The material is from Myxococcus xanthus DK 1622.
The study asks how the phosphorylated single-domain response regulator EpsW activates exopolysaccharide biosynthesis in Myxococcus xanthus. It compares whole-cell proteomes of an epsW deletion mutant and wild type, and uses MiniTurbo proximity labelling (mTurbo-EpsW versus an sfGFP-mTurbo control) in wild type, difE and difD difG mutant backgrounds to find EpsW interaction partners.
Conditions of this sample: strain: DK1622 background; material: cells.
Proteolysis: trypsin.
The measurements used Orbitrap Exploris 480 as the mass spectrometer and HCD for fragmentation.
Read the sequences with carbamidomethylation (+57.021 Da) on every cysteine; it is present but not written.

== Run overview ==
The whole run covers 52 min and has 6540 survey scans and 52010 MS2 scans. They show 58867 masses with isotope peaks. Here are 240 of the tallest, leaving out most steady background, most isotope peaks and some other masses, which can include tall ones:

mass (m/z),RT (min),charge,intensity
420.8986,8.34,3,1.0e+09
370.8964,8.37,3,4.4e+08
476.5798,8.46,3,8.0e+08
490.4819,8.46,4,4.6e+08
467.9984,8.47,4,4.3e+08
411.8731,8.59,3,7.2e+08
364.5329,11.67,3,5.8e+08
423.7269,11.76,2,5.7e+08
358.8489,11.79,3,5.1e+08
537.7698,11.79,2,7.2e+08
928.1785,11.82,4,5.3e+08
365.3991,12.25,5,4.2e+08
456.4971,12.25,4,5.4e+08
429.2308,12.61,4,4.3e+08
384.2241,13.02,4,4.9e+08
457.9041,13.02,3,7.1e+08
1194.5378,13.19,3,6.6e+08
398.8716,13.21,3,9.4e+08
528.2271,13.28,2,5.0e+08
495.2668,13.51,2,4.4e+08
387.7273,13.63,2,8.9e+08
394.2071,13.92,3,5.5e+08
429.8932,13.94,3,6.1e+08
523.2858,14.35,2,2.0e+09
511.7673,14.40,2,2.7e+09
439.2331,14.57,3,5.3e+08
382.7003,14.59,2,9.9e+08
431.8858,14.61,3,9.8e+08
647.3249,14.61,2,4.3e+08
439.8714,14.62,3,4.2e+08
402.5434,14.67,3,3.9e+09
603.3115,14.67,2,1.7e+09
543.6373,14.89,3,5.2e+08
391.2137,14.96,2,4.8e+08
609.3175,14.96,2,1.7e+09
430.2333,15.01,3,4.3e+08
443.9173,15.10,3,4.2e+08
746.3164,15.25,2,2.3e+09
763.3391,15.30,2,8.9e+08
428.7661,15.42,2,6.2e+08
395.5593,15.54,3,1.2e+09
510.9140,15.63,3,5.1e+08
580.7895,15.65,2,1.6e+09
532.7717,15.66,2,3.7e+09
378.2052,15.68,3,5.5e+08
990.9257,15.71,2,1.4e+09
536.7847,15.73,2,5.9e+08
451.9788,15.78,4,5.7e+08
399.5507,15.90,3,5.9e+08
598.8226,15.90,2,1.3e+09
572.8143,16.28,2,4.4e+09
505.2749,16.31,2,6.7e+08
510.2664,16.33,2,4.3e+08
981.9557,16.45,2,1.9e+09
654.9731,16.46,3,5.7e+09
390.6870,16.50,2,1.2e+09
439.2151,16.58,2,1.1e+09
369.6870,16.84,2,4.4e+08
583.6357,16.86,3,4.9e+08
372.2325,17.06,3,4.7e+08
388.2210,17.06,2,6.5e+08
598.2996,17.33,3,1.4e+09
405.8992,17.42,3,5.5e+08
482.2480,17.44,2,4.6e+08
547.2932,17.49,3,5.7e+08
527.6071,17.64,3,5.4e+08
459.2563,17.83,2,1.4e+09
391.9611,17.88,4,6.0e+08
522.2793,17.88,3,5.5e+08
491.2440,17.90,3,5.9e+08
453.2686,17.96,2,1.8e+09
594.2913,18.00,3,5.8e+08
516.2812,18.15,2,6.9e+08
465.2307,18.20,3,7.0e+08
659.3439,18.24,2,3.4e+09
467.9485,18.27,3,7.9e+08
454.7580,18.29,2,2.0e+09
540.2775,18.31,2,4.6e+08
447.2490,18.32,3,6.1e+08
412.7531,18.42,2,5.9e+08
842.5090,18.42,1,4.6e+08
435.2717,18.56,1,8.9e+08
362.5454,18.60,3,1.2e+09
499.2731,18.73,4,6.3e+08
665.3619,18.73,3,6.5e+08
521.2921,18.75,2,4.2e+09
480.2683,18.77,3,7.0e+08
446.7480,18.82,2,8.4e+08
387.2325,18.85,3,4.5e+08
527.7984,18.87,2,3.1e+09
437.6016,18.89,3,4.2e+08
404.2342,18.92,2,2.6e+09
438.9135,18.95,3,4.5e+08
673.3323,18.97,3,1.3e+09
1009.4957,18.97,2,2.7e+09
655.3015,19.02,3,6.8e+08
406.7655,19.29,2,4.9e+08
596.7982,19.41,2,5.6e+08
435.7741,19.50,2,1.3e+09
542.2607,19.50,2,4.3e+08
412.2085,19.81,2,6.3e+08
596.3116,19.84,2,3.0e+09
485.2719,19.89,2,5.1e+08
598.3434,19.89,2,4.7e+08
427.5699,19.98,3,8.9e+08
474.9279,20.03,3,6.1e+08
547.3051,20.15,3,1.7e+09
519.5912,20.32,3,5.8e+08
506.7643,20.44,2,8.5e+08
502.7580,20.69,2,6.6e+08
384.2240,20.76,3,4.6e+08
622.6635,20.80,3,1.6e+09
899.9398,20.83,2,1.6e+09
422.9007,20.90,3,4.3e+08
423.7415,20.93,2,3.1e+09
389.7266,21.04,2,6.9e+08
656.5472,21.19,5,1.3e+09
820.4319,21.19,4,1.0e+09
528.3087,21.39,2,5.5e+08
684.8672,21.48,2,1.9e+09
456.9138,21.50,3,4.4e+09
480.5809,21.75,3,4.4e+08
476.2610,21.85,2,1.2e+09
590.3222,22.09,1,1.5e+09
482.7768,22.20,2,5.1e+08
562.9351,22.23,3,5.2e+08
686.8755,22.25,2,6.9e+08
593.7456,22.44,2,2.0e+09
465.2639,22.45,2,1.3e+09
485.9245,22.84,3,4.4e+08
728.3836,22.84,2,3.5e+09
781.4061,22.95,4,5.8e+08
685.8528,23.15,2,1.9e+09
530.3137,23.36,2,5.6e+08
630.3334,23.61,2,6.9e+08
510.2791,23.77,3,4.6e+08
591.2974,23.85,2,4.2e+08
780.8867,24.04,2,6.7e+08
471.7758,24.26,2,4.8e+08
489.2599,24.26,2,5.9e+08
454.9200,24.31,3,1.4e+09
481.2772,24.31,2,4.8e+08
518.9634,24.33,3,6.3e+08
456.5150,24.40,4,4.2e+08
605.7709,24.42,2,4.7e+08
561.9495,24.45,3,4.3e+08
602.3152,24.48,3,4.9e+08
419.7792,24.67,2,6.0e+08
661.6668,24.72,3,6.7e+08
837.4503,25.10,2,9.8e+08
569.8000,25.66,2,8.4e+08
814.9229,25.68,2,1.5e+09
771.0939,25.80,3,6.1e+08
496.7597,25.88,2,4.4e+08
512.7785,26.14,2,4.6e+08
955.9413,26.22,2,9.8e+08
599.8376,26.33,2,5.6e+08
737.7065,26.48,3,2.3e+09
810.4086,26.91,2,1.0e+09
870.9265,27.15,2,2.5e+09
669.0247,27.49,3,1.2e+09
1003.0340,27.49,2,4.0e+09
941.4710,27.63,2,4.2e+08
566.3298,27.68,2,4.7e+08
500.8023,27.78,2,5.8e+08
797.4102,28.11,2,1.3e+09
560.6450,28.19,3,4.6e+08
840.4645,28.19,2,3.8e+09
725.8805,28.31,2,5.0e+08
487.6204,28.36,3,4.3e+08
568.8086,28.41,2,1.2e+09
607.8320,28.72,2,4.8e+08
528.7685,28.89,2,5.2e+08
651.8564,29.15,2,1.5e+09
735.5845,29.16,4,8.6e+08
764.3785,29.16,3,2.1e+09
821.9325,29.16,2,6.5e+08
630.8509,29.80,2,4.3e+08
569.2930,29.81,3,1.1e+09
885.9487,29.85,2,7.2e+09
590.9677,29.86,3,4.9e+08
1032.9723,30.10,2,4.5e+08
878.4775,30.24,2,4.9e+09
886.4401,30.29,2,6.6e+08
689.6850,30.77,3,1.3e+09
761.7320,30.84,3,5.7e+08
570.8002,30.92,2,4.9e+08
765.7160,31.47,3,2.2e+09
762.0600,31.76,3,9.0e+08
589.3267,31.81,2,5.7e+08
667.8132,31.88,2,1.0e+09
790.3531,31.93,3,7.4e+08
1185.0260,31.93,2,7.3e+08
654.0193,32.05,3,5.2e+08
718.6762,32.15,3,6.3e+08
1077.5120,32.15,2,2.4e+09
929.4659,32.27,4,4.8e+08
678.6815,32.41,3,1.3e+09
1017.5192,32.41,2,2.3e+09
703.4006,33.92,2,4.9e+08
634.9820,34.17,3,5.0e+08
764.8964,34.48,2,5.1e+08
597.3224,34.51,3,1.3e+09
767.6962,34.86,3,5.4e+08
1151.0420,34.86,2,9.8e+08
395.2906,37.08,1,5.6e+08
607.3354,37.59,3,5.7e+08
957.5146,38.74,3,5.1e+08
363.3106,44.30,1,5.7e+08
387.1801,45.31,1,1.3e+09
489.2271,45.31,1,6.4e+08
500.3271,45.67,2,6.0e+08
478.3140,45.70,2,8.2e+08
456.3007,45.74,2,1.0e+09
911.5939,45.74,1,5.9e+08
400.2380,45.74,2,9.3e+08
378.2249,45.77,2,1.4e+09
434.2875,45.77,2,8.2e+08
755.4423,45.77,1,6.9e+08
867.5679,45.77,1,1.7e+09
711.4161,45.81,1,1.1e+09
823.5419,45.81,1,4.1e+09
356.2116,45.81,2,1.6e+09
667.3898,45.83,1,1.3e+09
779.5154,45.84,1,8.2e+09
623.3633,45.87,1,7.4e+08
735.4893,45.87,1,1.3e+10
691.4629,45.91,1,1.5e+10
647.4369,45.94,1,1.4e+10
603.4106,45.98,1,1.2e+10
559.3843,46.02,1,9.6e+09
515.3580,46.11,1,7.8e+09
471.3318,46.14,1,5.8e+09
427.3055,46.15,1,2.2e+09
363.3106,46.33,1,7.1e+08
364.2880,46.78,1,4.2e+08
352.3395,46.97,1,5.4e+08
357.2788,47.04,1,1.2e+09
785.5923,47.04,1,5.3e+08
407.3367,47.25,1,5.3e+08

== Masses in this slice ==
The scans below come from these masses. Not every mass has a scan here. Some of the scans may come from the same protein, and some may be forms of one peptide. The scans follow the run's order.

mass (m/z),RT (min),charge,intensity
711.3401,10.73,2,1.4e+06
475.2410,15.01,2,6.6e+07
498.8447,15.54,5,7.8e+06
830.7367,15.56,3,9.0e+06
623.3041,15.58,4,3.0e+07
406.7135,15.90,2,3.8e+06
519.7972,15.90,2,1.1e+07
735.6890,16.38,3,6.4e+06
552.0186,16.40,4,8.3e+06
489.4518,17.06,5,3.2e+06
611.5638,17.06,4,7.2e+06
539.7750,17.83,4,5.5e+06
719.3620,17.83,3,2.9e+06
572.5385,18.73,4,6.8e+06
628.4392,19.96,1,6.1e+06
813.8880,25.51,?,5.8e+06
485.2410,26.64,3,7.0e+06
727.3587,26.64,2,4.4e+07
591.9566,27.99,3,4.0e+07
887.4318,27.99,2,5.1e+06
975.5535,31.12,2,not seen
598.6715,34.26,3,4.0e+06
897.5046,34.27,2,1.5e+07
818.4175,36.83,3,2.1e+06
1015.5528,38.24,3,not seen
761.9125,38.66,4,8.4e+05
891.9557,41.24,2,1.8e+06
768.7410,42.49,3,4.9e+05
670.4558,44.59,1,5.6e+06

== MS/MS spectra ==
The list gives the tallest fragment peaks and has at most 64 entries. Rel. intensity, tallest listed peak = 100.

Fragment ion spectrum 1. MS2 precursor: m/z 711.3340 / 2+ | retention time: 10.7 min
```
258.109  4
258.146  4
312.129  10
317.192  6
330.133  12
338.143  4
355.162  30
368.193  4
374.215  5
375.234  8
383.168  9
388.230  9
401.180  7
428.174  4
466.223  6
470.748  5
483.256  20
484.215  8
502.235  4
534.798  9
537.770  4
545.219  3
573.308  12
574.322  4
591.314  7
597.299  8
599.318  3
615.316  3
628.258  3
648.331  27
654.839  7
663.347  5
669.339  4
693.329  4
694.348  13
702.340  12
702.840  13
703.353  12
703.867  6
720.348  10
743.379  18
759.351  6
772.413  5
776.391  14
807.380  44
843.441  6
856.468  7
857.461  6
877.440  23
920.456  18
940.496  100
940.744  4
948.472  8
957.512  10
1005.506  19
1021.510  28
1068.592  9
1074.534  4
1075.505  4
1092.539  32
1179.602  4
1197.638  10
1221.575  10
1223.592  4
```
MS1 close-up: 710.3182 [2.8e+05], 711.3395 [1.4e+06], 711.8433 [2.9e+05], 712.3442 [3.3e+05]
Possible identities:
1) AEESGATQGTDSLR, probability 90%
Fragment annotation: 330.133 -> b3, 375.234 -> y3, 466.223 -> y9-NH3²⁺, 537.770 -> y11-H2O²⁺, 545.219 -> b6, 573.308 -> y5-H2O, 591.314 -> y5, 628.258 -> b7-H2O, 648.331 -> y6, 759.351 -> y7-NH3, 776.391 -> y7, 877.440 -> y8, 948.472 -> y9, 1005.506 -> y10, 1074.534 -> y11-H2O, 1075.505 -> y11-NH3, 1092.539 -> y11, 1221.575 -> y12

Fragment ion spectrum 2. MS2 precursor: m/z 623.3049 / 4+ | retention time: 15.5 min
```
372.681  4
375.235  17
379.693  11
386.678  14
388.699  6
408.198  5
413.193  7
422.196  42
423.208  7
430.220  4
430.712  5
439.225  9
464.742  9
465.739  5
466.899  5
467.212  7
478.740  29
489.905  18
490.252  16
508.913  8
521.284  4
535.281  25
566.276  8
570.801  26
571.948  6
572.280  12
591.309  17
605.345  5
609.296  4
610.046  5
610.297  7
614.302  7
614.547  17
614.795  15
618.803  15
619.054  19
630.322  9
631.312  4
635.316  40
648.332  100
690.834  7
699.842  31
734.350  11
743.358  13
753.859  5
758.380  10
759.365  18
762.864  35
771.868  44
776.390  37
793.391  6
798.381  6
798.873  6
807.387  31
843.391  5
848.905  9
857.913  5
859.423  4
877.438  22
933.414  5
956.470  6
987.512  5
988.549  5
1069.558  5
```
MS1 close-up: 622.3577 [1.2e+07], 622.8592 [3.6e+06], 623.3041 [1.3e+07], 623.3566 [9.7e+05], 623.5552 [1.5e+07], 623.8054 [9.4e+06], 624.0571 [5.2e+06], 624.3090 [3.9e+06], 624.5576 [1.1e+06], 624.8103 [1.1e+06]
Relative to scan 1, the neutral mass is about 1068.54 Da heavier. The peaks in common include scan 1's y3, y5, y6, y7 and y8.
Possible identities:
1) ERHPDHAILAEESGATQGTDSLR, probability 99%
Fragment annotation: 375.235 -> y3, 379.693 -> y7-H2O²⁺, 386.678 -> b6²⁺, 388.699 -> y7²⁺, 413.193 -> b7-H2O²⁺, 422.196 -> b7²⁺, 423.208 -> b3, 430.220 -> y8-H2O²⁺, 430.712 -> y8-NH3²⁺, 439.225 -> y8²⁺, 465.739 -> y9-H2O²⁺, 466.899 -> b12³⁺, 478.740 -> b8²⁺, 535.281 -> b9²⁺, 570.801 -> b10²⁺, 572.280 -> b16³⁺, 591.309 -> y5, 618.803 -> parent-H2O⁴⁺, 619.054 -> parent-NH3⁴⁺, 630.322 -> y6-H2O, 635.316 -> b11²⁺, 648.332 -> y6, 690.834 -> b12-H2O²⁺, 699.842 -> b12²⁺, 734.350 -> b13-H2O²⁺, 743.358 -> b13²⁺, 758.380 -> y7-H2O, 759.365 -> y7-NH3, 762.864 -> b14-H2O²⁺, 771.868 -> b14²⁺, 776.390 -> y7, 798.381 -> b15-H2O²⁺, 798.873 -> b15-NH3²⁺, 807.387 -> b15²⁺, 843.391 -> b7, 848.905 -> b16-H2O²⁺, 857.913 -> b16²⁺, 859.423 -> y8-H2O, 877.438 -> y8, 956.470 -> b8, 1069.558 -> b9

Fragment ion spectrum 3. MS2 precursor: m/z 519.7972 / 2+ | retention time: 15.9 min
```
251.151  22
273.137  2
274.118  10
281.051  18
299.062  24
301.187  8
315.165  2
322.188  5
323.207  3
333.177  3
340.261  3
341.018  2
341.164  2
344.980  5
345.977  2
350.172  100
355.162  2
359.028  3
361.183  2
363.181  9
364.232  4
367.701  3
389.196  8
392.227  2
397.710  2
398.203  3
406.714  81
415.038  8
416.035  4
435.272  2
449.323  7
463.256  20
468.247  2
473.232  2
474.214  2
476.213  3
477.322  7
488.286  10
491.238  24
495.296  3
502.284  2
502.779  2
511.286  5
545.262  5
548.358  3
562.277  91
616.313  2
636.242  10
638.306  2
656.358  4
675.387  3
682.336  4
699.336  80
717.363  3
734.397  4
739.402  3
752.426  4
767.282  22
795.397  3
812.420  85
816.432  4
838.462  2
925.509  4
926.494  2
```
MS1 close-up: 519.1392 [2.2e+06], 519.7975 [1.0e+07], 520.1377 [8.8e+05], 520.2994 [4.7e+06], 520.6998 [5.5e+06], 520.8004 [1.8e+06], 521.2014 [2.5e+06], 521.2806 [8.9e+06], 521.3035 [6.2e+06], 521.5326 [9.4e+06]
Possible identities:
1) LILHAQGMR, probability 99%
Fragment annotation: 251.151 -> internal-LH, 322.188 -> internal-LHA, 340.261 -> b3, 350.172 -> y6²⁺, 363.181 -> y3, 364.232 -> internal-ILH, 398.203 -> y7-NH3²⁺, 406.714 -> y7²⁺, 435.272 -> internal-ILHA, 449.323 -> a4, 463.256 -> y8²⁺, 473.232 -> y4-H2O, 474.214 -> y4-NH3, 477.322 -> b4, 491.238 -> y4, 511.286 -> parent-NH3²⁺, 548.358 -> b5, 562.277 -> y5, 699.336 -> y6, 795.397 -> y7-NH3, 812.420 -> y7, 925.509 -> y8

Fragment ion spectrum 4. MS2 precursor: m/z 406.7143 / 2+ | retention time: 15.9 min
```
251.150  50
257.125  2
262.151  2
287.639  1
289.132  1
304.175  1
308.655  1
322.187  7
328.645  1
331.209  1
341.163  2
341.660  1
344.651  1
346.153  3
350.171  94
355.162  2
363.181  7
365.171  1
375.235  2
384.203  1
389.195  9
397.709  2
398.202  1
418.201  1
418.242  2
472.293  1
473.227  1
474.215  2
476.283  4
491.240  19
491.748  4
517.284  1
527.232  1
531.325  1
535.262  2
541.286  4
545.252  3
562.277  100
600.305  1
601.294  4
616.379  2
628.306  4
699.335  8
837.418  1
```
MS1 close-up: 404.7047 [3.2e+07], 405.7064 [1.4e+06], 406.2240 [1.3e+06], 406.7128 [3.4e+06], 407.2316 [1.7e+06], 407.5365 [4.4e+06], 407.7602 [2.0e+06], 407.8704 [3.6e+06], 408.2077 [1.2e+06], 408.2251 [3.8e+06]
Against scan 3, the neutral mass is about 226.17 Da lighter. The two peak together, so the shorter may have broken off the longer in the ion source. Recurring here: scan 3's y3, y4, y5, y6 and y6²⁺. Moved by the same mass: scan 3's b4 to 251.150 (b2 here), b5 to 322.187 (b3 here).
Possible identities:
1) LHAQGMR, probability 98%
Fragment annotation: 251.150 -> b2, 257.125 -> internal-AQG, 289.132 -> y2-NH3, 304.175 -> b3-H2O, 322.187 -> b3, 341.660 -> y6-NH3²⁺, 346.153 -> y3-NH3, 350.171 -> y6²⁺, 363.181 -> y3, 397.709 -> parent-H2O²⁺, 398.202 -> parent-NH3²⁺, 473.227 -> y4-H2O, 474.215 -> y4-NH3, 491.240 -> y4, 545.252 -> y5-NH3, 562.277 -> y5, 699.335 -> y6

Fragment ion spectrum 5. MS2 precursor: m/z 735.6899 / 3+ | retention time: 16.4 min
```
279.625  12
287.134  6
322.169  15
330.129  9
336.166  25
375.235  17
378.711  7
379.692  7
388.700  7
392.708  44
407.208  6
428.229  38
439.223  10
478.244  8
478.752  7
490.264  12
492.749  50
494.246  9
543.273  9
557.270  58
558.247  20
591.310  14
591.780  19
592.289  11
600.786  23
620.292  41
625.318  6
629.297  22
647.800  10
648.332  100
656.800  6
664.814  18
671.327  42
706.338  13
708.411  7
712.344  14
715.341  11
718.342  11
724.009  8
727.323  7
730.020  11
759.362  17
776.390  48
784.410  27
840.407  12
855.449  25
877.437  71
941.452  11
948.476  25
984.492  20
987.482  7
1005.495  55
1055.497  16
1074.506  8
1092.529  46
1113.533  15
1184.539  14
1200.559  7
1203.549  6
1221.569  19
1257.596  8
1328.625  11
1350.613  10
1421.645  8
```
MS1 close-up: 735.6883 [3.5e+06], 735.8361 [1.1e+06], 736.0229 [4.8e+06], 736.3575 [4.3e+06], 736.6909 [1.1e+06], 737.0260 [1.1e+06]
Compared with scan 2, the neutral mass is about 285.14 Da lighter. The peaks in common include that scan's y3, y5, y6, y7, y7²⁺, y8 and y8²⁺. Shifted by that mass, divided by the ion's charge: that scan's b7 to 558.247 (b5 here), b7²⁺ to 279.625 (b5²⁺ here), b8 to 671.327 (b6 here), b8²⁺ to 336.166 (b6²⁺ here), b9 to 784.410 (b7 here).
Possible identities:
1) HPDHAILAEESGATQGTDSLR, probability 99%
Fragment annotation: 279.625 -> b5²⁺, 287.134 -> internal-TQG, 330.129 -> internal-AEE, 336.166 -> b6²⁺, 375.235 -> y3, 379.692 -> y7-H2O²⁺, 388.700 -> y7²⁺, 392.708 -> b7²⁺, 428.229 -> b8²⁺, 439.223 -> y8²⁺, 490.264 -> y4, 492.749 -> b9²⁺, 494.246 -> y10-H2O²⁺, 557.270 -> b10²⁺, 558.247 -> b5, 591.310 -> y5, 591.780 -> b11-H2O²⁺, 600.786 -> b11²⁺, 620.292 -> b12-H2O²⁺, 629.297 -> b12²⁺, 648.332 -> y6, 664.814 -> b13²⁺, 671.327 -> b6, 706.338 -> b14-H2O²⁺, 715.341 -> b14²⁺, 730.020 -> parent-NH3³⁺, 759.362 -> y7-NH3, 776.390 -> y7, 784.410 -> b7, 855.449 -> b8, 877.437 -> y8, 948.476 -> y9, 984.492 -> b9, 987.482 -> y10-H2O, 1005.495 -> y10, 1092.529 -> y11, 1113.533 -> b10, 1200.559 -> b11, 1221.569 -> y12, 1257.596 -> b12, 1328.625 -> b13, 1350.613 -> y13, 1421.645 -> y14

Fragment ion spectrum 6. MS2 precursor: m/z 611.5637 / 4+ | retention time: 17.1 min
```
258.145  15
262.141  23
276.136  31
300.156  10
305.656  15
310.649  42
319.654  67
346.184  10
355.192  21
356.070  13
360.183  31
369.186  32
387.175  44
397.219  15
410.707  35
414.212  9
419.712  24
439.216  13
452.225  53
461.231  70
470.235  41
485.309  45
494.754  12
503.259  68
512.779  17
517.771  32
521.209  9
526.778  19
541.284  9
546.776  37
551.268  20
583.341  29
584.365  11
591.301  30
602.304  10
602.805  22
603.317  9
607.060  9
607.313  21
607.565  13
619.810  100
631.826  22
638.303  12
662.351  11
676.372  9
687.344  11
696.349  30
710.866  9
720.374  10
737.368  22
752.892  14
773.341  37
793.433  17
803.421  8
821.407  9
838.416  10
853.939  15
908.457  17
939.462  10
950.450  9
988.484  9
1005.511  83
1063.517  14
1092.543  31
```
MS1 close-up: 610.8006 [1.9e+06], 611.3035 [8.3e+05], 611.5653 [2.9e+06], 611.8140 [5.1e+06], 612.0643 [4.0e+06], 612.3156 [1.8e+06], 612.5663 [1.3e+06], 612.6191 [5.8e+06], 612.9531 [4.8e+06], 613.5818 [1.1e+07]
Possible identities:
1) RAEGHSVTTIEGLSPDGNHPLQK, probability 99%
Fragment annotation: 258.145 -> y2-NH3, 276.136 -> b5²⁺, 300.156 -> internal-IEG, 310.649 -> b6-H2O²⁺, 319.654 -> b6²⁺, 360.183 -> b7-H2O²⁺, 369.186 -> b7²⁺, 397.219 -> y7²⁺, 410.707 -> b8-H2O²⁺, 414.212 -> b4, 419.712 -> b8²⁺, 461.231 -> b9-H2O²⁺, 470.235 -> b9²⁺, 485.309 -> y4, 503.259 -> y9²⁺, 517.771 -> b10-H2O²⁺, 521.209 -> internal-PDGNH, 526.778 -> b10²⁺, 546.776 -> y10²⁺, 551.268 -> b5, 591.301 -> b11²⁺, 603.317 -> y11²⁺, 607.060 -> parent-H2O⁴⁺, 607.313 -> parent-NH3⁴⁺, 607.565 -> parent-NH3⁴⁺ iso1, 619.810 -> b12²⁺, 631.826 -> y12²⁺, 638.303 -> b6, 687.344 -> y13-H2O²⁺, 696.349 -> y13²⁺, 710.866 -> b14-H2O²⁺, 737.368 -> b7, 752.892 -> y14²⁺, 793.433 -> y7, 803.421 -> y15²⁺, 838.416 -> b8, 853.939 -> y16²⁺, 908.457 -> y8, 939.462 -> b9, 988.484 -> y9-NH3, 1005.511 -> y9, 1092.543 -> y10

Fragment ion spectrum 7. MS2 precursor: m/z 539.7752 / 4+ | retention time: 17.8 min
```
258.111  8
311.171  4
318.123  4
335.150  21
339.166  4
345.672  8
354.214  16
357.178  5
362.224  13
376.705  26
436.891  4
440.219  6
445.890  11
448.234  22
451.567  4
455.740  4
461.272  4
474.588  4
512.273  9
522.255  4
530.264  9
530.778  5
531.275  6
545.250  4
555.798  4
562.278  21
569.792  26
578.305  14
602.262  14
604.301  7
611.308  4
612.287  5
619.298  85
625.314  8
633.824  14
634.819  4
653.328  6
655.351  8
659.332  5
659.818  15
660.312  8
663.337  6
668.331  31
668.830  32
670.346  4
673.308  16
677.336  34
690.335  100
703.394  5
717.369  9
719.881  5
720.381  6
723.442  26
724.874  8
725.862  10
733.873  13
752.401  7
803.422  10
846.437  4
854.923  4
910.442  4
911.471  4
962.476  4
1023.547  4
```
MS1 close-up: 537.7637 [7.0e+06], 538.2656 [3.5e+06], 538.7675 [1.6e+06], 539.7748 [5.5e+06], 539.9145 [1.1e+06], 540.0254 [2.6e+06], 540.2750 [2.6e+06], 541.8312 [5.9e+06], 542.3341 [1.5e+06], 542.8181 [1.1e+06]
Possible identities:
1) KPQPSDKEIDQSLAGNLCR, probability 99%
Fragment annotation: 318.123 -> y2-NH3, 335.150 -> y2, 345.672 -> y6²⁺, 354.214 -> b3, 357.178 -> internal-IDQ, 448.234 -> y3, 455.740 -> b8²⁺, 512.273 -> b9²⁺, 545.250 -> y4-NH3, 562.278 -> y4, 569.792 -> b10²⁺, 619.298 -> y5, 625.314 -> b11-NH3²⁺, 633.824 -> b11²⁺, 653.328 -> b6, 668.331 -> b12-H2O²⁺, 668.830 -> b12-NH3²⁺, 673.308 -> y6-NH3, 677.336 -> b12²⁺, 690.335 -> y6, 724.874 -> b13-H2O²⁺, 733.873 -> b13²⁺, 803.422 -> y7, 854.923 -> b16²⁺, 911.471 -> b17²⁺, 1023.547 -> b9

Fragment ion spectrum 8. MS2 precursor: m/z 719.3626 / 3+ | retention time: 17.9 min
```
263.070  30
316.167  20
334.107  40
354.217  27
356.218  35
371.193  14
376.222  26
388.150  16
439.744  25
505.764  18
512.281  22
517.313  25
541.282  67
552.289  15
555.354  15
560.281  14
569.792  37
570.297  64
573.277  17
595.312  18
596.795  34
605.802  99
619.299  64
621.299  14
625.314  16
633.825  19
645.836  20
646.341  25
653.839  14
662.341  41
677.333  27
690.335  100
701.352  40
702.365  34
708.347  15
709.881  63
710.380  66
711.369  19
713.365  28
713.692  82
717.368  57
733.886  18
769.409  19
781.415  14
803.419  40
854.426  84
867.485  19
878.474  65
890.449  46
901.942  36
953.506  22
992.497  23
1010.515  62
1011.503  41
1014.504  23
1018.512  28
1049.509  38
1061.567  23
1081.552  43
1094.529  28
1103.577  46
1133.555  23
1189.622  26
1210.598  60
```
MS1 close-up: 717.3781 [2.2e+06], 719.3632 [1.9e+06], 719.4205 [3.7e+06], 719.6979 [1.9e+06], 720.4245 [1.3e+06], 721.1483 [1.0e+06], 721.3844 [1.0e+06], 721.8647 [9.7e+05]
Same neutral mass as scan 7, at another charge and at about the same time. Shared peaks include scan 7's b9²⁺, b10²⁺, b11²⁺, b12²⁺, b13²⁺, y5, y6 and y7.
Possible identities:
1) KPQPSDKEIDQSLAGNLCR, probability 99%
Fragment annotation: 354.217 -> b3, 512.281 -> b9²⁺, 569.792 -> b10²⁺, 619.299 -> y5, 625.314 -> b11-NH3²⁺, 633.825 -> b11²⁺, 677.333 -> b12²⁺, 690.335 -> y6, 713.365 -> parent-H2O³⁺, 713.692 -> parent-NH3³⁺, 733.886 -> b13²⁺, 769.409 -> b14²⁺, 781.415 -> b7, 803.419 -> y7, 890.449 -> y8, 901.942 -> y16²⁺, 1014.504 -> y18²⁺, 1018.512 -> y9, 1133.555 -> y10

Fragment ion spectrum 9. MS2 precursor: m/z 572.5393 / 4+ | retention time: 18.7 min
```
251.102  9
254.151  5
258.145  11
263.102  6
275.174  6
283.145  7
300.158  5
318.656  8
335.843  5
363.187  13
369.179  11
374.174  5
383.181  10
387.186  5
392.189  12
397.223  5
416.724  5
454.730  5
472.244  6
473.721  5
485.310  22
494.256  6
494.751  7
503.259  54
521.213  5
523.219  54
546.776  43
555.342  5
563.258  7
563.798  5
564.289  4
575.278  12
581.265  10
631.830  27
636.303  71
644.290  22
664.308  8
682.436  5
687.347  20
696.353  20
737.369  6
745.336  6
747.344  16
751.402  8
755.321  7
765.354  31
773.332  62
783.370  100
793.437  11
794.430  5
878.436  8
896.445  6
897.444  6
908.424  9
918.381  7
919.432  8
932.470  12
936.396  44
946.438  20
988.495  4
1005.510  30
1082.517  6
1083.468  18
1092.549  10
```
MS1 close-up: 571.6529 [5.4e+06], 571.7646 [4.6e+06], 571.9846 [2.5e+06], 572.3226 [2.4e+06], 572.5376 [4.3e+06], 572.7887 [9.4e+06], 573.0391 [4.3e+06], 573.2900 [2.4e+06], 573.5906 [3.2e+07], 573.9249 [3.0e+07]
Relative to scan 6, this peptide measures about 156.10 Da lighter. The peaks in common include scan 6's y7, y7²⁺, y9, y9²⁺, y10, y10²⁺, y12²⁺ and y13²⁺. Shifted by that mass, divided by the ion's charge: scan 6's b7 to 581.265 (b6 here), b9 to 783.370 (b8 here), b9²⁺ to 392.189 (b8²⁺ here).
Possible identities:
1) AEGHSVTTIEGLSPDGNHPLQK, probability 99%
Fragment annotation: 258.145 -> y2-NH3, 275.174 -> y2, 300.158 -> internal-IEG, 335.843 -> y9³⁺, 383.181 -> b8-H2O²⁺, 387.186 -> internal-EGLS, 392.189 -> b8²⁺, 397.223 -> y7²⁺, 454.730 -> y8²⁺, 485.310 -> y4, 494.256 -> y9-H2O²⁺, 494.751 -> y9-NH3²⁺, 503.259 -> y9²⁺, 521.213 -> internal-PDGNH, 546.776 -> y10²⁺, 563.258 -> b6-H2O, 581.265 -> b6, 631.830 -> y12²⁺, 664.308 -> b7-H2O, 687.347 -> y13-H2O²⁺, 696.353 -> y13²⁺, 765.354 -> b8-H2O, 783.370 -> b8, 793.437 -> y7, 878.436 -> b9-H2O, 896.445 -> b9, 897.444 -> b9 iso1, 988.495 -> y9-NH3, 1005.510 -> y9, 1082.517 -> b11, 1092.549 -> y10

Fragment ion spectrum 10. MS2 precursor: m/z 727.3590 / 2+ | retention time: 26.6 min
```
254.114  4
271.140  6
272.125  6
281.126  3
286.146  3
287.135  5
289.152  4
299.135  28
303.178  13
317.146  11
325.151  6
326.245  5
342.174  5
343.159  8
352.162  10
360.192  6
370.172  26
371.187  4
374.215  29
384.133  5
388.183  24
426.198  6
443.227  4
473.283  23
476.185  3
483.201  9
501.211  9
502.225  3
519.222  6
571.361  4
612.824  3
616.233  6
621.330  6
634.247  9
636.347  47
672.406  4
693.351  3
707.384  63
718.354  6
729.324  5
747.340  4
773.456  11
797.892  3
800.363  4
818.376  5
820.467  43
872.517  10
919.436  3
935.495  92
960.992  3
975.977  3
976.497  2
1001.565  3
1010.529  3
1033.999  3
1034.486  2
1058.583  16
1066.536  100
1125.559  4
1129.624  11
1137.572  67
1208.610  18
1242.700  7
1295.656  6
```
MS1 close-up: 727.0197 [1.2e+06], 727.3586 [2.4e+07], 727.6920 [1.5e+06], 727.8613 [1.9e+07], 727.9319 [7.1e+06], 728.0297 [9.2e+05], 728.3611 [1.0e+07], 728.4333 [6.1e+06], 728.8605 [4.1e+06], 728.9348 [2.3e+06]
Possible identities:
1) TGSAAMDLAYVAAGR, probability 99%
Fragment annotation: 287.135 -> internal-GSAA, 289.152 -> a4, 299.135 -> b4-H2O, 303.178 -> y3, 317.146 -> b4, 370.172 -> b5-H2O, 374.215 -> y4, 388.183 -> b5, 473.283 -> y5, 501.211 -> b6-H2O, 519.222 -> b6, 634.247 -> b7, 636.347 -> y6, 707.384 -> y7, 718.354 -> parent-H2O²⁺, 729.324 -> b8-H2O, 747.340 -> b8, 800.363 -> b9-H2O, 818.376 -> b9, 820.467 -> y8, 935.495 -> y9, 1066.536 -> y10, 1137.572 -> y11, 1208.610 -> y12

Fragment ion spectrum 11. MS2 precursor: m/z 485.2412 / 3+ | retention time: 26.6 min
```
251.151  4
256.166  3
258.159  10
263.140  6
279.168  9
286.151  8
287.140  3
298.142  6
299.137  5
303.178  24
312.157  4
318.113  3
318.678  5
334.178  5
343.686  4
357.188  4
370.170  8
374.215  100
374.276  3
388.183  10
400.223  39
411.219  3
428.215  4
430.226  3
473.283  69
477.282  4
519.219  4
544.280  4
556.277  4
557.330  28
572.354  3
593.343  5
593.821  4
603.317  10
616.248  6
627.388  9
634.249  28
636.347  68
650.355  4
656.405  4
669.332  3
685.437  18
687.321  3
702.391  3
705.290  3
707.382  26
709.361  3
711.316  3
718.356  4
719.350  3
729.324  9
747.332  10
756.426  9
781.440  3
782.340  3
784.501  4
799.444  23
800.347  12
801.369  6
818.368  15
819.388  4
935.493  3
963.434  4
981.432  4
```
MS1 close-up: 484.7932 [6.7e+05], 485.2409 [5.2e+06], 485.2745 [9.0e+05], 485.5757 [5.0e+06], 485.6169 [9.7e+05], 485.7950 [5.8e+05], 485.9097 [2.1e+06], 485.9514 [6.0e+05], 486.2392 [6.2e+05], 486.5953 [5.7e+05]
Same neutral mass as scan 10, in a different charge state and at about the same time. The peaks in common include scan 10's b8, b9, y3, y4, y5, y6, y7 and y9.
Possible identities:
1) TGSAAMDLAYVAAGR, probability 99%
Fragment annotation: 263.140 -> internal-YV, 286.151 -> y3-NH3, 299.137 -> b4-H2O, 303.178 -> y3, 318.113 -> internal-AMD, 318.678 -> y6²⁺, 334.178 -> internal-AYV, 357.188 -> y4-NH3, 370.170 -> b5-H2O, 374.215 -> y4, 388.183 -> b5, 473.283 -> y5, 519.219 -> b6, 616.248 -> b7-H2O, 634.249 -> b7, 636.347 -> y6, 707.382 -> y7, 729.324 -> b8-H2O, 747.332 -> b8, 800.347 -> b9-H2O, 818.368 -> b9, 935.493 -> y9, 963.434 -> b10-H2O, 981.432 -> b10

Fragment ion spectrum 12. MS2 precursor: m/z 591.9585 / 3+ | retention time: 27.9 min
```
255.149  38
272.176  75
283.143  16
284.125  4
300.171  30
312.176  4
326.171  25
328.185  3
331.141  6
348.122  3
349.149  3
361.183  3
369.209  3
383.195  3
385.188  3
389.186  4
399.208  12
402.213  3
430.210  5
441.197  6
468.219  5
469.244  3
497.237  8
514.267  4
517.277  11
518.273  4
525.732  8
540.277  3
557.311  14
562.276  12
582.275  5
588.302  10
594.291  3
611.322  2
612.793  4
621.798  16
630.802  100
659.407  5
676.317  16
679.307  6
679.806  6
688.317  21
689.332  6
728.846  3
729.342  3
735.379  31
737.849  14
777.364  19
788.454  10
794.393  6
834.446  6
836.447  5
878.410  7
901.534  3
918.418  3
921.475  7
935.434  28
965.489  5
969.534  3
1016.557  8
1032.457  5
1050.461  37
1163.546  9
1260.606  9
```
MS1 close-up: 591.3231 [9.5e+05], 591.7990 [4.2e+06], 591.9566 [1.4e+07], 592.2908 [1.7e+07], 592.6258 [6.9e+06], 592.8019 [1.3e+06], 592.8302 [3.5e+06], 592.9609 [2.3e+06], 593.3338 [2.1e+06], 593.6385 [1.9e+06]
Possible identities:
1) WLVDPLDGTTNYSHR, probability 99%
Fragment annotation: 272.176 -> a2, 300.171 -> b2, 312.176 -> y2, 326.171 -> internal-DPL, 328.185 -> internal-LVD, 383.195 -> internal-PLDG, 389.186 -> y6²⁺, 399.208 -> y3, 441.197 -> internal-DPLD, 468.219 -> y8²⁺, 514.267 -> b4, 525.732 -> y9²⁺, 562.276 -> y4, 582.275 -> y10²⁺, 611.322 -> b5, 621.798 -> y11-H2O²⁺, 630.802 -> y11²⁺, 676.317 -> y5, 679.307 -> y12-H2O²⁺, 679.806 -> y12-NH3²⁺, 688.317 -> y12²⁺, 728.846 -> y13-H2O²⁺, 729.342 -> y13-NH3²⁺, 737.849 -> y13²⁺, 777.364 -> y6, 794.393 -> y14²⁺, 878.410 -> y7, 935.434 -> y8, 1032.457 -> y9-H2O, 1050.461 -> y9, 1163.546 -> y10, 1260.606 -> y11

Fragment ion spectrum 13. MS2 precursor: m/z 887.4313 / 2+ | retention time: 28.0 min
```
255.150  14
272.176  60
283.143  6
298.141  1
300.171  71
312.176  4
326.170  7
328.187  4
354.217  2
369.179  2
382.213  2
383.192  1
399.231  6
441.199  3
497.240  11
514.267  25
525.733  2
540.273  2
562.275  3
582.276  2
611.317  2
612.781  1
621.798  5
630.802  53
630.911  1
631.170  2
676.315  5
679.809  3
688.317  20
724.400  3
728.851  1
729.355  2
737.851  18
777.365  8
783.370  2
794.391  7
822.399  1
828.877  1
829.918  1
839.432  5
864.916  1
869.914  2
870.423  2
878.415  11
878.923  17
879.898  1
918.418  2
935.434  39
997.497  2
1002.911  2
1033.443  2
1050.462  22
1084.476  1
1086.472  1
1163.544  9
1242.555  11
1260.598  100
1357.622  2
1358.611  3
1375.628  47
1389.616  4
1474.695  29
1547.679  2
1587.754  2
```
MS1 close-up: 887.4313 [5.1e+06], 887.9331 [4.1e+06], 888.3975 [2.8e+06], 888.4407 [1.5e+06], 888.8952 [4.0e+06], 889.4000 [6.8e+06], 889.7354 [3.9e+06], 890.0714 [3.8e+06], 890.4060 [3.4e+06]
Same neutral mass as scan 12, at another charge and at about the same time. The peaks in common include that scan's y9²⁺, y10, y10²⁺, y11, y11²⁺, y12²⁺, y13²⁺ and y14²⁺.
Possible identities:
1) WLVDPLDGTTNYSHR, probability 99%
Fragment annotation: 272.176 -> a2, 300.171 -> b2, 312.176 -> y2, 326.170 -> internal-DPL, 328.187 -> internal-LVD, 383.192 -> internal-PLDG, 441.199 -> internal-DPLD, 514.267 -> b4, 525.733 -> y9²⁺, 562.275 -> y4, 582.276 -> y10²⁺, 611.317 -> b5, 621.798 -> y11-H2O²⁺, 630.802 -> y11²⁺, 676.315 -> y5, 679.809 -> y12-NH3²⁺, 688.317 -> y12²⁺, 724.400 -> b6, 728.851 -> y13-H2O²⁺, 729.355 -> y13-H2O²⁺ iso1, 737.851 -> y13²⁺, 777.365 -> y6, 794.391 -> y14²⁺, 839.432 -> b7, 878.415 -> y7, 878.923 -> parent-NH3²⁺, 935.434 -> y8, 997.497 -> b9, 1033.443 -> y9-NH3, 1050.462 -> y9, 1163.544 -> y10, 1260.598 -> y11, 1474.695 -> y13

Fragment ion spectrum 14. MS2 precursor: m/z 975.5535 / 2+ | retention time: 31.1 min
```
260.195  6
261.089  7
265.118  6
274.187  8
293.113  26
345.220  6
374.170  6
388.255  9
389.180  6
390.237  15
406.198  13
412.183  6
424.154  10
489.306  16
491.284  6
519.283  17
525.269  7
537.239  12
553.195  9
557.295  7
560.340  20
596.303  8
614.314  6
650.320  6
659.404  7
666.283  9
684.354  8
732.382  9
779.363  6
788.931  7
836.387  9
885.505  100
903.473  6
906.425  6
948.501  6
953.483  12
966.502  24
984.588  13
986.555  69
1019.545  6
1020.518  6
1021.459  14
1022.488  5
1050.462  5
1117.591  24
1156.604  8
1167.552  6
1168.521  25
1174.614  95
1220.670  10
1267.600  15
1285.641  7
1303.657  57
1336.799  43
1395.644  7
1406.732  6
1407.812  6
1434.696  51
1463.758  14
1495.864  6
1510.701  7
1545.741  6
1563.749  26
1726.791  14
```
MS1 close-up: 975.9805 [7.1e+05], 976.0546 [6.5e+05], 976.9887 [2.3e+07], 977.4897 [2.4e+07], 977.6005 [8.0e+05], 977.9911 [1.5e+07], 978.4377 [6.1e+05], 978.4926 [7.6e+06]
Possible identities:
1) GDVIASAPALAPALLSEAKR, probability 60%
2) something unlisted, probability 40%
Fragment annotation: 525.269 -> b6-H2O, 596.303 -> b7-H2O, 614.314 -> b7, 948.501 -> b11-H2O, 984.588 -> y9, 1336.799 -> y13, 1407.812 -> y14

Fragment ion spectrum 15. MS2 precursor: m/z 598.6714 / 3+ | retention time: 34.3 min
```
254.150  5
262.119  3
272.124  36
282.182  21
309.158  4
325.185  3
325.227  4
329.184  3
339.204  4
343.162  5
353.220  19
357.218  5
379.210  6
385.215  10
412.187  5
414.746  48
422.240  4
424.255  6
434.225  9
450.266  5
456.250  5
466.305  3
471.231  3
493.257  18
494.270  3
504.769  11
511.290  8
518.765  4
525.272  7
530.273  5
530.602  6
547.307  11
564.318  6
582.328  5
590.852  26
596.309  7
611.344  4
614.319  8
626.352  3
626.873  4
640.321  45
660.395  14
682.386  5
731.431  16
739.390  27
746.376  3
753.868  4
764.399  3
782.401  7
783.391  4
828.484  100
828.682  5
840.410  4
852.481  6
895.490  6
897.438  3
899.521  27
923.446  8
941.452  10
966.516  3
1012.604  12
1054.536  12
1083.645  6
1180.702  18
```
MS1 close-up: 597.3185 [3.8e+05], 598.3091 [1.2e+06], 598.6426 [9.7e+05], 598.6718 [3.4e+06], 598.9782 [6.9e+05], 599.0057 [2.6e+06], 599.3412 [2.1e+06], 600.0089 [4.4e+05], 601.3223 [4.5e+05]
Possible identities:
1) GDVIASAPALAPALLSEAK, probability 99%
Fragment annotation: 272.124 -> b3, 282.182 -> internal-PAL, 329.184 -> y3-H2O, 353.220 -> internal-APAL, 357.218 -> y7-H2O²⁺, 414.746 -> y8²⁺, 434.225 -> y4, 450.266 -> y9²⁺, 456.250 -> b5, 525.272 -> b6-H2O, 547.307 -> y5, 590.852 -> y12²⁺, 596.309 -> b7-H2O, 611.344 -> internal-PALLSE, 614.319 -> b7, 660.395 -> y6, 731.431 -> y7, 764.399 -> b9-H2O, 782.401 -> b9, 828.484 -> y8, 895.490 -> b10, 899.521 -> y9, 966.516 -> b11, 1012.604 -> y10, 1083.645 -> y11, 1180.702 -> y12

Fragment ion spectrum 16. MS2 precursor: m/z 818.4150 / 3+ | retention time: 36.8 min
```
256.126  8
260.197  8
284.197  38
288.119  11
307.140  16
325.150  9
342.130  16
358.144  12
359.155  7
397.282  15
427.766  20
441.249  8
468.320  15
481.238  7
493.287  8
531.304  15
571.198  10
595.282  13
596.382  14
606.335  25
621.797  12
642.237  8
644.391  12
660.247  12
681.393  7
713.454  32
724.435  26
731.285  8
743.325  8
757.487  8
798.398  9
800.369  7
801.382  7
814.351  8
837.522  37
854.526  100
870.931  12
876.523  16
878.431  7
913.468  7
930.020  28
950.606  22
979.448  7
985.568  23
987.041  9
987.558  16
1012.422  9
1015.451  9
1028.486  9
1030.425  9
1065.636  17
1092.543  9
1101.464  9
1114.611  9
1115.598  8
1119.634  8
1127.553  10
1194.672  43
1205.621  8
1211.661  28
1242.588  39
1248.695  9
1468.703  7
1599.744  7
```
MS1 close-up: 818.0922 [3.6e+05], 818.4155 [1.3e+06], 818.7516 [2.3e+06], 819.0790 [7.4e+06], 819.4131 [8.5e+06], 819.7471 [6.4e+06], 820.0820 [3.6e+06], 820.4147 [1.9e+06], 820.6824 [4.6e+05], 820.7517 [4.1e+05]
Possible identities:
1) INGEEKELDVDPEMPLLWAVR, probability 99%
Fragment annotation: 342.130 -> internal-DPE, 358.144 -> internal-PEM, 427.766 -> y7²⁺, 493.287 -> y8²⁺, 531.304 -> y4, 606.335 -> y10²⁺, 621.797 -> b11²⁺, 644.391 -> y5, 854.526 -> y7, 913.468 -> b8, 985.568 -> y8, 1028.486 -> b9, 1114.611 -> y9, 1127.553 -> b10, 1211.661 -> y10, 1242.588 -> b11
Probable second peptide in the scan: ALVIAQQLLDEPASSVADDASEAAA (3+), giving 284.197 -> b3, 397.282 -> b4, 468.320 -> b5, 596.382 -> b6, 724.435 -> b7, 837.522 -> b8, 950.606 -> b9, 1065.636 -> b10, 1194.672 -> b11

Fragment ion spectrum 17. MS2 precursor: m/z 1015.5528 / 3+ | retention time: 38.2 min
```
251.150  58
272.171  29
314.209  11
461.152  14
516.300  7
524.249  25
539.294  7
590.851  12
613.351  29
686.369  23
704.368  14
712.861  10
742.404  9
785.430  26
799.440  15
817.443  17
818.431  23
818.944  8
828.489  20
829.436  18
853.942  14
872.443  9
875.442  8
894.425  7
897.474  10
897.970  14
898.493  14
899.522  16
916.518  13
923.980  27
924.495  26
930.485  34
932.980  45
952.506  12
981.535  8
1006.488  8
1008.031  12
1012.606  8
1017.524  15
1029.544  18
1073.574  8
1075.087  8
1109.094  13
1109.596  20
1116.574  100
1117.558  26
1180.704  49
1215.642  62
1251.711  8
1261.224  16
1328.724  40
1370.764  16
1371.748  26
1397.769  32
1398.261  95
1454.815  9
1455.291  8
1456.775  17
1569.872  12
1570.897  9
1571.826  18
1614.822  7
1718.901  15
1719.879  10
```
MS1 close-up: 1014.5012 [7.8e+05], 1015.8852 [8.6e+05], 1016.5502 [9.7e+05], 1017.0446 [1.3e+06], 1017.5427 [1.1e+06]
Against scan 15, this peptide measures about 1250.64 Da heavier. Recurring here: scan 15's y8, y9, y10, y12 and y12²⁺.
Possible identities:
1) HISGEPFDVLRGDVIASAPALAPALLSEAK, probability 90%
Fragment annotation: 251.150 -> b2, 524.249 -> b5, 590.851 -> y12²⁺, 818.431 -> b15²⁺, 828.489 -> y8, 853.942 -> b16²⁺, 897.474 -> b17²⁺, 897.970 -> b17²⁺ iso1, 899.522 -> y9, 923.980 -> b18-H2O²⁺, 932.980 -> b18²⁺, 1008.031 -> b20-H2O²⁺, 1012.606 -> y10, 1073.574 -> b21²⁺, 1109.094 -> b22²⁺, 1109.596 -> b22²⁺ iso1, 1180.704 -> y12, 1251.711 -> y13, 1261.224 -> y25²⁺, 1397.769 -> y28²⁺, 1398.261 -> y28²⁺ iso1
Probable second peptide in the scan: TVLFDGALVSVTSEPLMPR (2+), giving 272.171 -> y2, 314.209 -> b3, 516.300 -> y4, 613.351 -> y5, 704.368 -> b7, 817.443 -> b8, 916.518 -> b9, 1029.544 -> y9, 1116.574 -> y10, 1215.642 -> y11, 1328.724 -> y12, 1571.826 -> y15

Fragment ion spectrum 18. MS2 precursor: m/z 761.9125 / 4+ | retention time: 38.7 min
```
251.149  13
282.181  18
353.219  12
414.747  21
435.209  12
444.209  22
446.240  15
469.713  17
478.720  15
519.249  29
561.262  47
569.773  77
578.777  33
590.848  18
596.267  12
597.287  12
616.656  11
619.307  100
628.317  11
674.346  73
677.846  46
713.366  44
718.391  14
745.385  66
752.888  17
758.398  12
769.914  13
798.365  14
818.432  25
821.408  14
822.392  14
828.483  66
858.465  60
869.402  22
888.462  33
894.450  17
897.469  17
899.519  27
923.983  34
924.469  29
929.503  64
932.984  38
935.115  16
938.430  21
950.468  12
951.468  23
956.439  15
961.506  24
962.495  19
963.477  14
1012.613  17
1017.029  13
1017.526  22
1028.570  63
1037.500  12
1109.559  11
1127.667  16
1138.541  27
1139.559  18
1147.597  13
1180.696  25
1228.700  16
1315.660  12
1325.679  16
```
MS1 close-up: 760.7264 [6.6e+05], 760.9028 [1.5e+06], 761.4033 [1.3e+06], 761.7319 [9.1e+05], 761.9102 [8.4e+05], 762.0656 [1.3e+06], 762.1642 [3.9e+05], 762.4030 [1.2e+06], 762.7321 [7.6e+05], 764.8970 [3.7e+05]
The same neutral mass as scan 17, at another charge and at about the same time. Recurring here: that scan's b15²⁺, b17²⁺, b18²⁺, y8, y9, y10, y12 and y12²⁺.
Possible identities:
1) HISGEPFDVLRGDVIASAPALAPALLSEAK, probability 60%
2) something unlisted, probability 40%
Fragment annotation: 251.149 -> b2, 282.181 -> internal-PAL, 353.219 -> internal-APAL, 414.747 -> y8²⁺, 590.848 -> y12²⁺, 752.888 -> b14-H2O²⁺, 818.432 -> b15²⁺, 828.483 -> y8, 888.462 -> b17-H2O²⁺, 897.469 -> b17²⁺, 899.519 -> y9, 923.983 -> b18-H2O²⁺, 924.469 -> b18-NH3²⁺, 932.984 -> b18²⁺, 1012.613 -> y10, 1017.029 -> b20²⁺, 1017.526 -> b20²⁺ iso1, 1180.696 -> y12

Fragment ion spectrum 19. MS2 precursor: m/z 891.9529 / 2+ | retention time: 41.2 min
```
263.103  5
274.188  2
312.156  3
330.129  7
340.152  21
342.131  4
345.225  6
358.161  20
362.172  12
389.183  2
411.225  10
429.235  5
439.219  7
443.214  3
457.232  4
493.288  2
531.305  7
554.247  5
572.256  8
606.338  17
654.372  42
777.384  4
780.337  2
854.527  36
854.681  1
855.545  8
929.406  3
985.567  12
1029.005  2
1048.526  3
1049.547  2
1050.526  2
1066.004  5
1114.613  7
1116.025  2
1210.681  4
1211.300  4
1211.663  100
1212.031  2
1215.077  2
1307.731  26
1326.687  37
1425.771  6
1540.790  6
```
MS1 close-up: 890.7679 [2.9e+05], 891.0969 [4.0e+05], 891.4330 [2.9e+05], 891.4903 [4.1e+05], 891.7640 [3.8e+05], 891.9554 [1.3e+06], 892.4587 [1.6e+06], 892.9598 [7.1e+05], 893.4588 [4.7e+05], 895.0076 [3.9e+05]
Compared with scan 16, this peptide measures about 670.33 Da lighter. The peaks in common include scan 16's y4, y7, y8, y8²⁺, y9, y10 and y10²⁺. Shifted by that mass: that scan's b9 to 358.161 (b3 here), b10 to 457.232 (b4 here), b11 to 572.256 (b5 here).
Possible identities:
1) ELDVDPEMPLLWAVR, probability 90%
Fragment annotation: 274.188 -> y2, 312.156 -> internal-VDP, 330.129 -> internal-DVD, 340.152 -> b3-H2O, 342.131 -> internal-DPE, 345.225 -> y3, 358.161 -> b3, 429.235 -> a4, 439.219 -> b4-H2O, 443.214 -> internal-LDVD, 457.232 -> b4, 493.288 -> y8²⁺, 531.305 -> y4, 554.247 -> b5-H2O, 572.256 -> b5, 606.338 -> y10²⁺, 780.337 -> b7-H2O, 854.527 -> y7, 929.406 -> b8, 985.567 -> y8, 1114.613 -> y9, 1211.663 -> y10, 1326.687 -> y11, 1425.771 -> y12, 1540.790 -> y13

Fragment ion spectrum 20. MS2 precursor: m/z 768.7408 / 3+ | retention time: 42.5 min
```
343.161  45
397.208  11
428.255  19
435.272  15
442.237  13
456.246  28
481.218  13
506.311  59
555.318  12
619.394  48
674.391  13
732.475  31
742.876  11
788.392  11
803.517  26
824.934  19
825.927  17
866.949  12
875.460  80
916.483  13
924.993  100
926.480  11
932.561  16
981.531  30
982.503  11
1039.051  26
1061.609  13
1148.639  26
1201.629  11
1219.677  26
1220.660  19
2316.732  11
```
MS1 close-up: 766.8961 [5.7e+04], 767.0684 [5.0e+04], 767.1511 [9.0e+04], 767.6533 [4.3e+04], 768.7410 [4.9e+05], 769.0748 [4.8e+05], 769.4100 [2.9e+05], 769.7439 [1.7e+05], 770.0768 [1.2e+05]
Possible identities:
1) GGIDLVTDADKASEEALLAFIR, probability 99%
Fragment annotation: 343.161 -> b4, 428.255 -> a5, 435.272 -> y3, 456.246 -> b5, 506.311 -> y4, 555.318 -> b6, 619.394 -> y5, 674.391 -> y12²⁺, 732.475 -> y6, 803.517 -> y7, 824.934 -> y15²⁺, 866.949 -> y16-NH3²⁺, 875.460 -> y16²⁺, 916.483 -> y17-NH3²⁺, 924.993 -> y17²⁺, 926.480 -> b19-H2O²⁺, 932.561 -> y8, 981.531 -> y18²⁺, 1039.051 -> y19²⁺, 1061.609 -> y9, 1148.639 -> y10, 1219.677 -> y11

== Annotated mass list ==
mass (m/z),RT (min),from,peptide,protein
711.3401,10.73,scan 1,AEESGATQGTDSLR,suhB
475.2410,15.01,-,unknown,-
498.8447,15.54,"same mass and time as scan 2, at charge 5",ERHPDHAILAEESGATQGTDSLR,suhB
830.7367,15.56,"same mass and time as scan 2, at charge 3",ERHPDHAILAEESGATQGTDSLR,suhB
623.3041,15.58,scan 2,ERHPDHAILAEESGATQGTDSLR,suhB
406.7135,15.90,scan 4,LHAQGMR,suhB
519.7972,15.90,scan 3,LILHAQGMR,suhB
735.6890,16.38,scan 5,HPDHAILAEESGATQGTDSLR,suhB
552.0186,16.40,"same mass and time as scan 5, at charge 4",HPDHAILAEESGATQGTDSLR,suhB
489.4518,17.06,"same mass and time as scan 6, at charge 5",RAEGHSVTTIEGLSPDGNHPLQK,iorA
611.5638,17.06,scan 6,RAEGHSVTTIEGLSPDGNHPLQK,iorA
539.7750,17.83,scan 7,KPQPSDKEIDQSLAGNLCR,iorA
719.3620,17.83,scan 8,KPQPSDKEIDQSLAGNLCR,iorA
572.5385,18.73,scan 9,AEGHSVTTIEGLSPDGNHPLQK,iorA
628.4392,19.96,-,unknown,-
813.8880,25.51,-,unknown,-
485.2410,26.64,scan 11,TGSAAMDLAYVAAGR,suhB
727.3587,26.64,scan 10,TGSAAMDLAYVAAGR,suhB
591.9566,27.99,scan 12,WLVDPLDGTTNYSHR,suhB
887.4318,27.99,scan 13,WLVDPLDGTTNYSHR,suhB
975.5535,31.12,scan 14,GDVIASAPALAPALLSEAKR (uncertain),"suhB, if the peptide is right"
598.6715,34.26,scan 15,GDVIASAPALAPALLSEAK,suhB
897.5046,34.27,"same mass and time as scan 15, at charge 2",GDVIASAPALAPALLSEAK,suhB
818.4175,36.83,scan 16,INGEEKELDVDPEMPLLWAVR,iorA
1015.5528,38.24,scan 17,HISGEPFDVLRGDVIASAPALAPALLSEAK,suhB
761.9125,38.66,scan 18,HISGEPFDVLRGDVIASAPALAPALLSEAK (uncertain),"suhB, if the peptide is right"
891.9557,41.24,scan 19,ELDVDPEMPLLWAVR,iorA
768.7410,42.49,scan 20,GGIDLVTDADKASEEALLAFIR,suhB
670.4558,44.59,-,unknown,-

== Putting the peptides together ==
- Scans 1, 2, 3, 4, 5, 10, 11, 12, 13, 15, 17 and 20: 10 peptides of Inositol-1-monophosphatase (suhB, Q1DB15). These scans cover residues 38-97, 177-185, 187-201 and 231-260 of its 273 residues. Scans 14 and 18 may belong here too.
- Scans 6, 7, 8, 9, 16 and 19: 5 peptides of Isoquinoline 1-oxidoreductase, alpha subunit (iorA, Q1D2Y2). These scans cover residues 7-27, 65-87 and 115-133 of its 153 residues.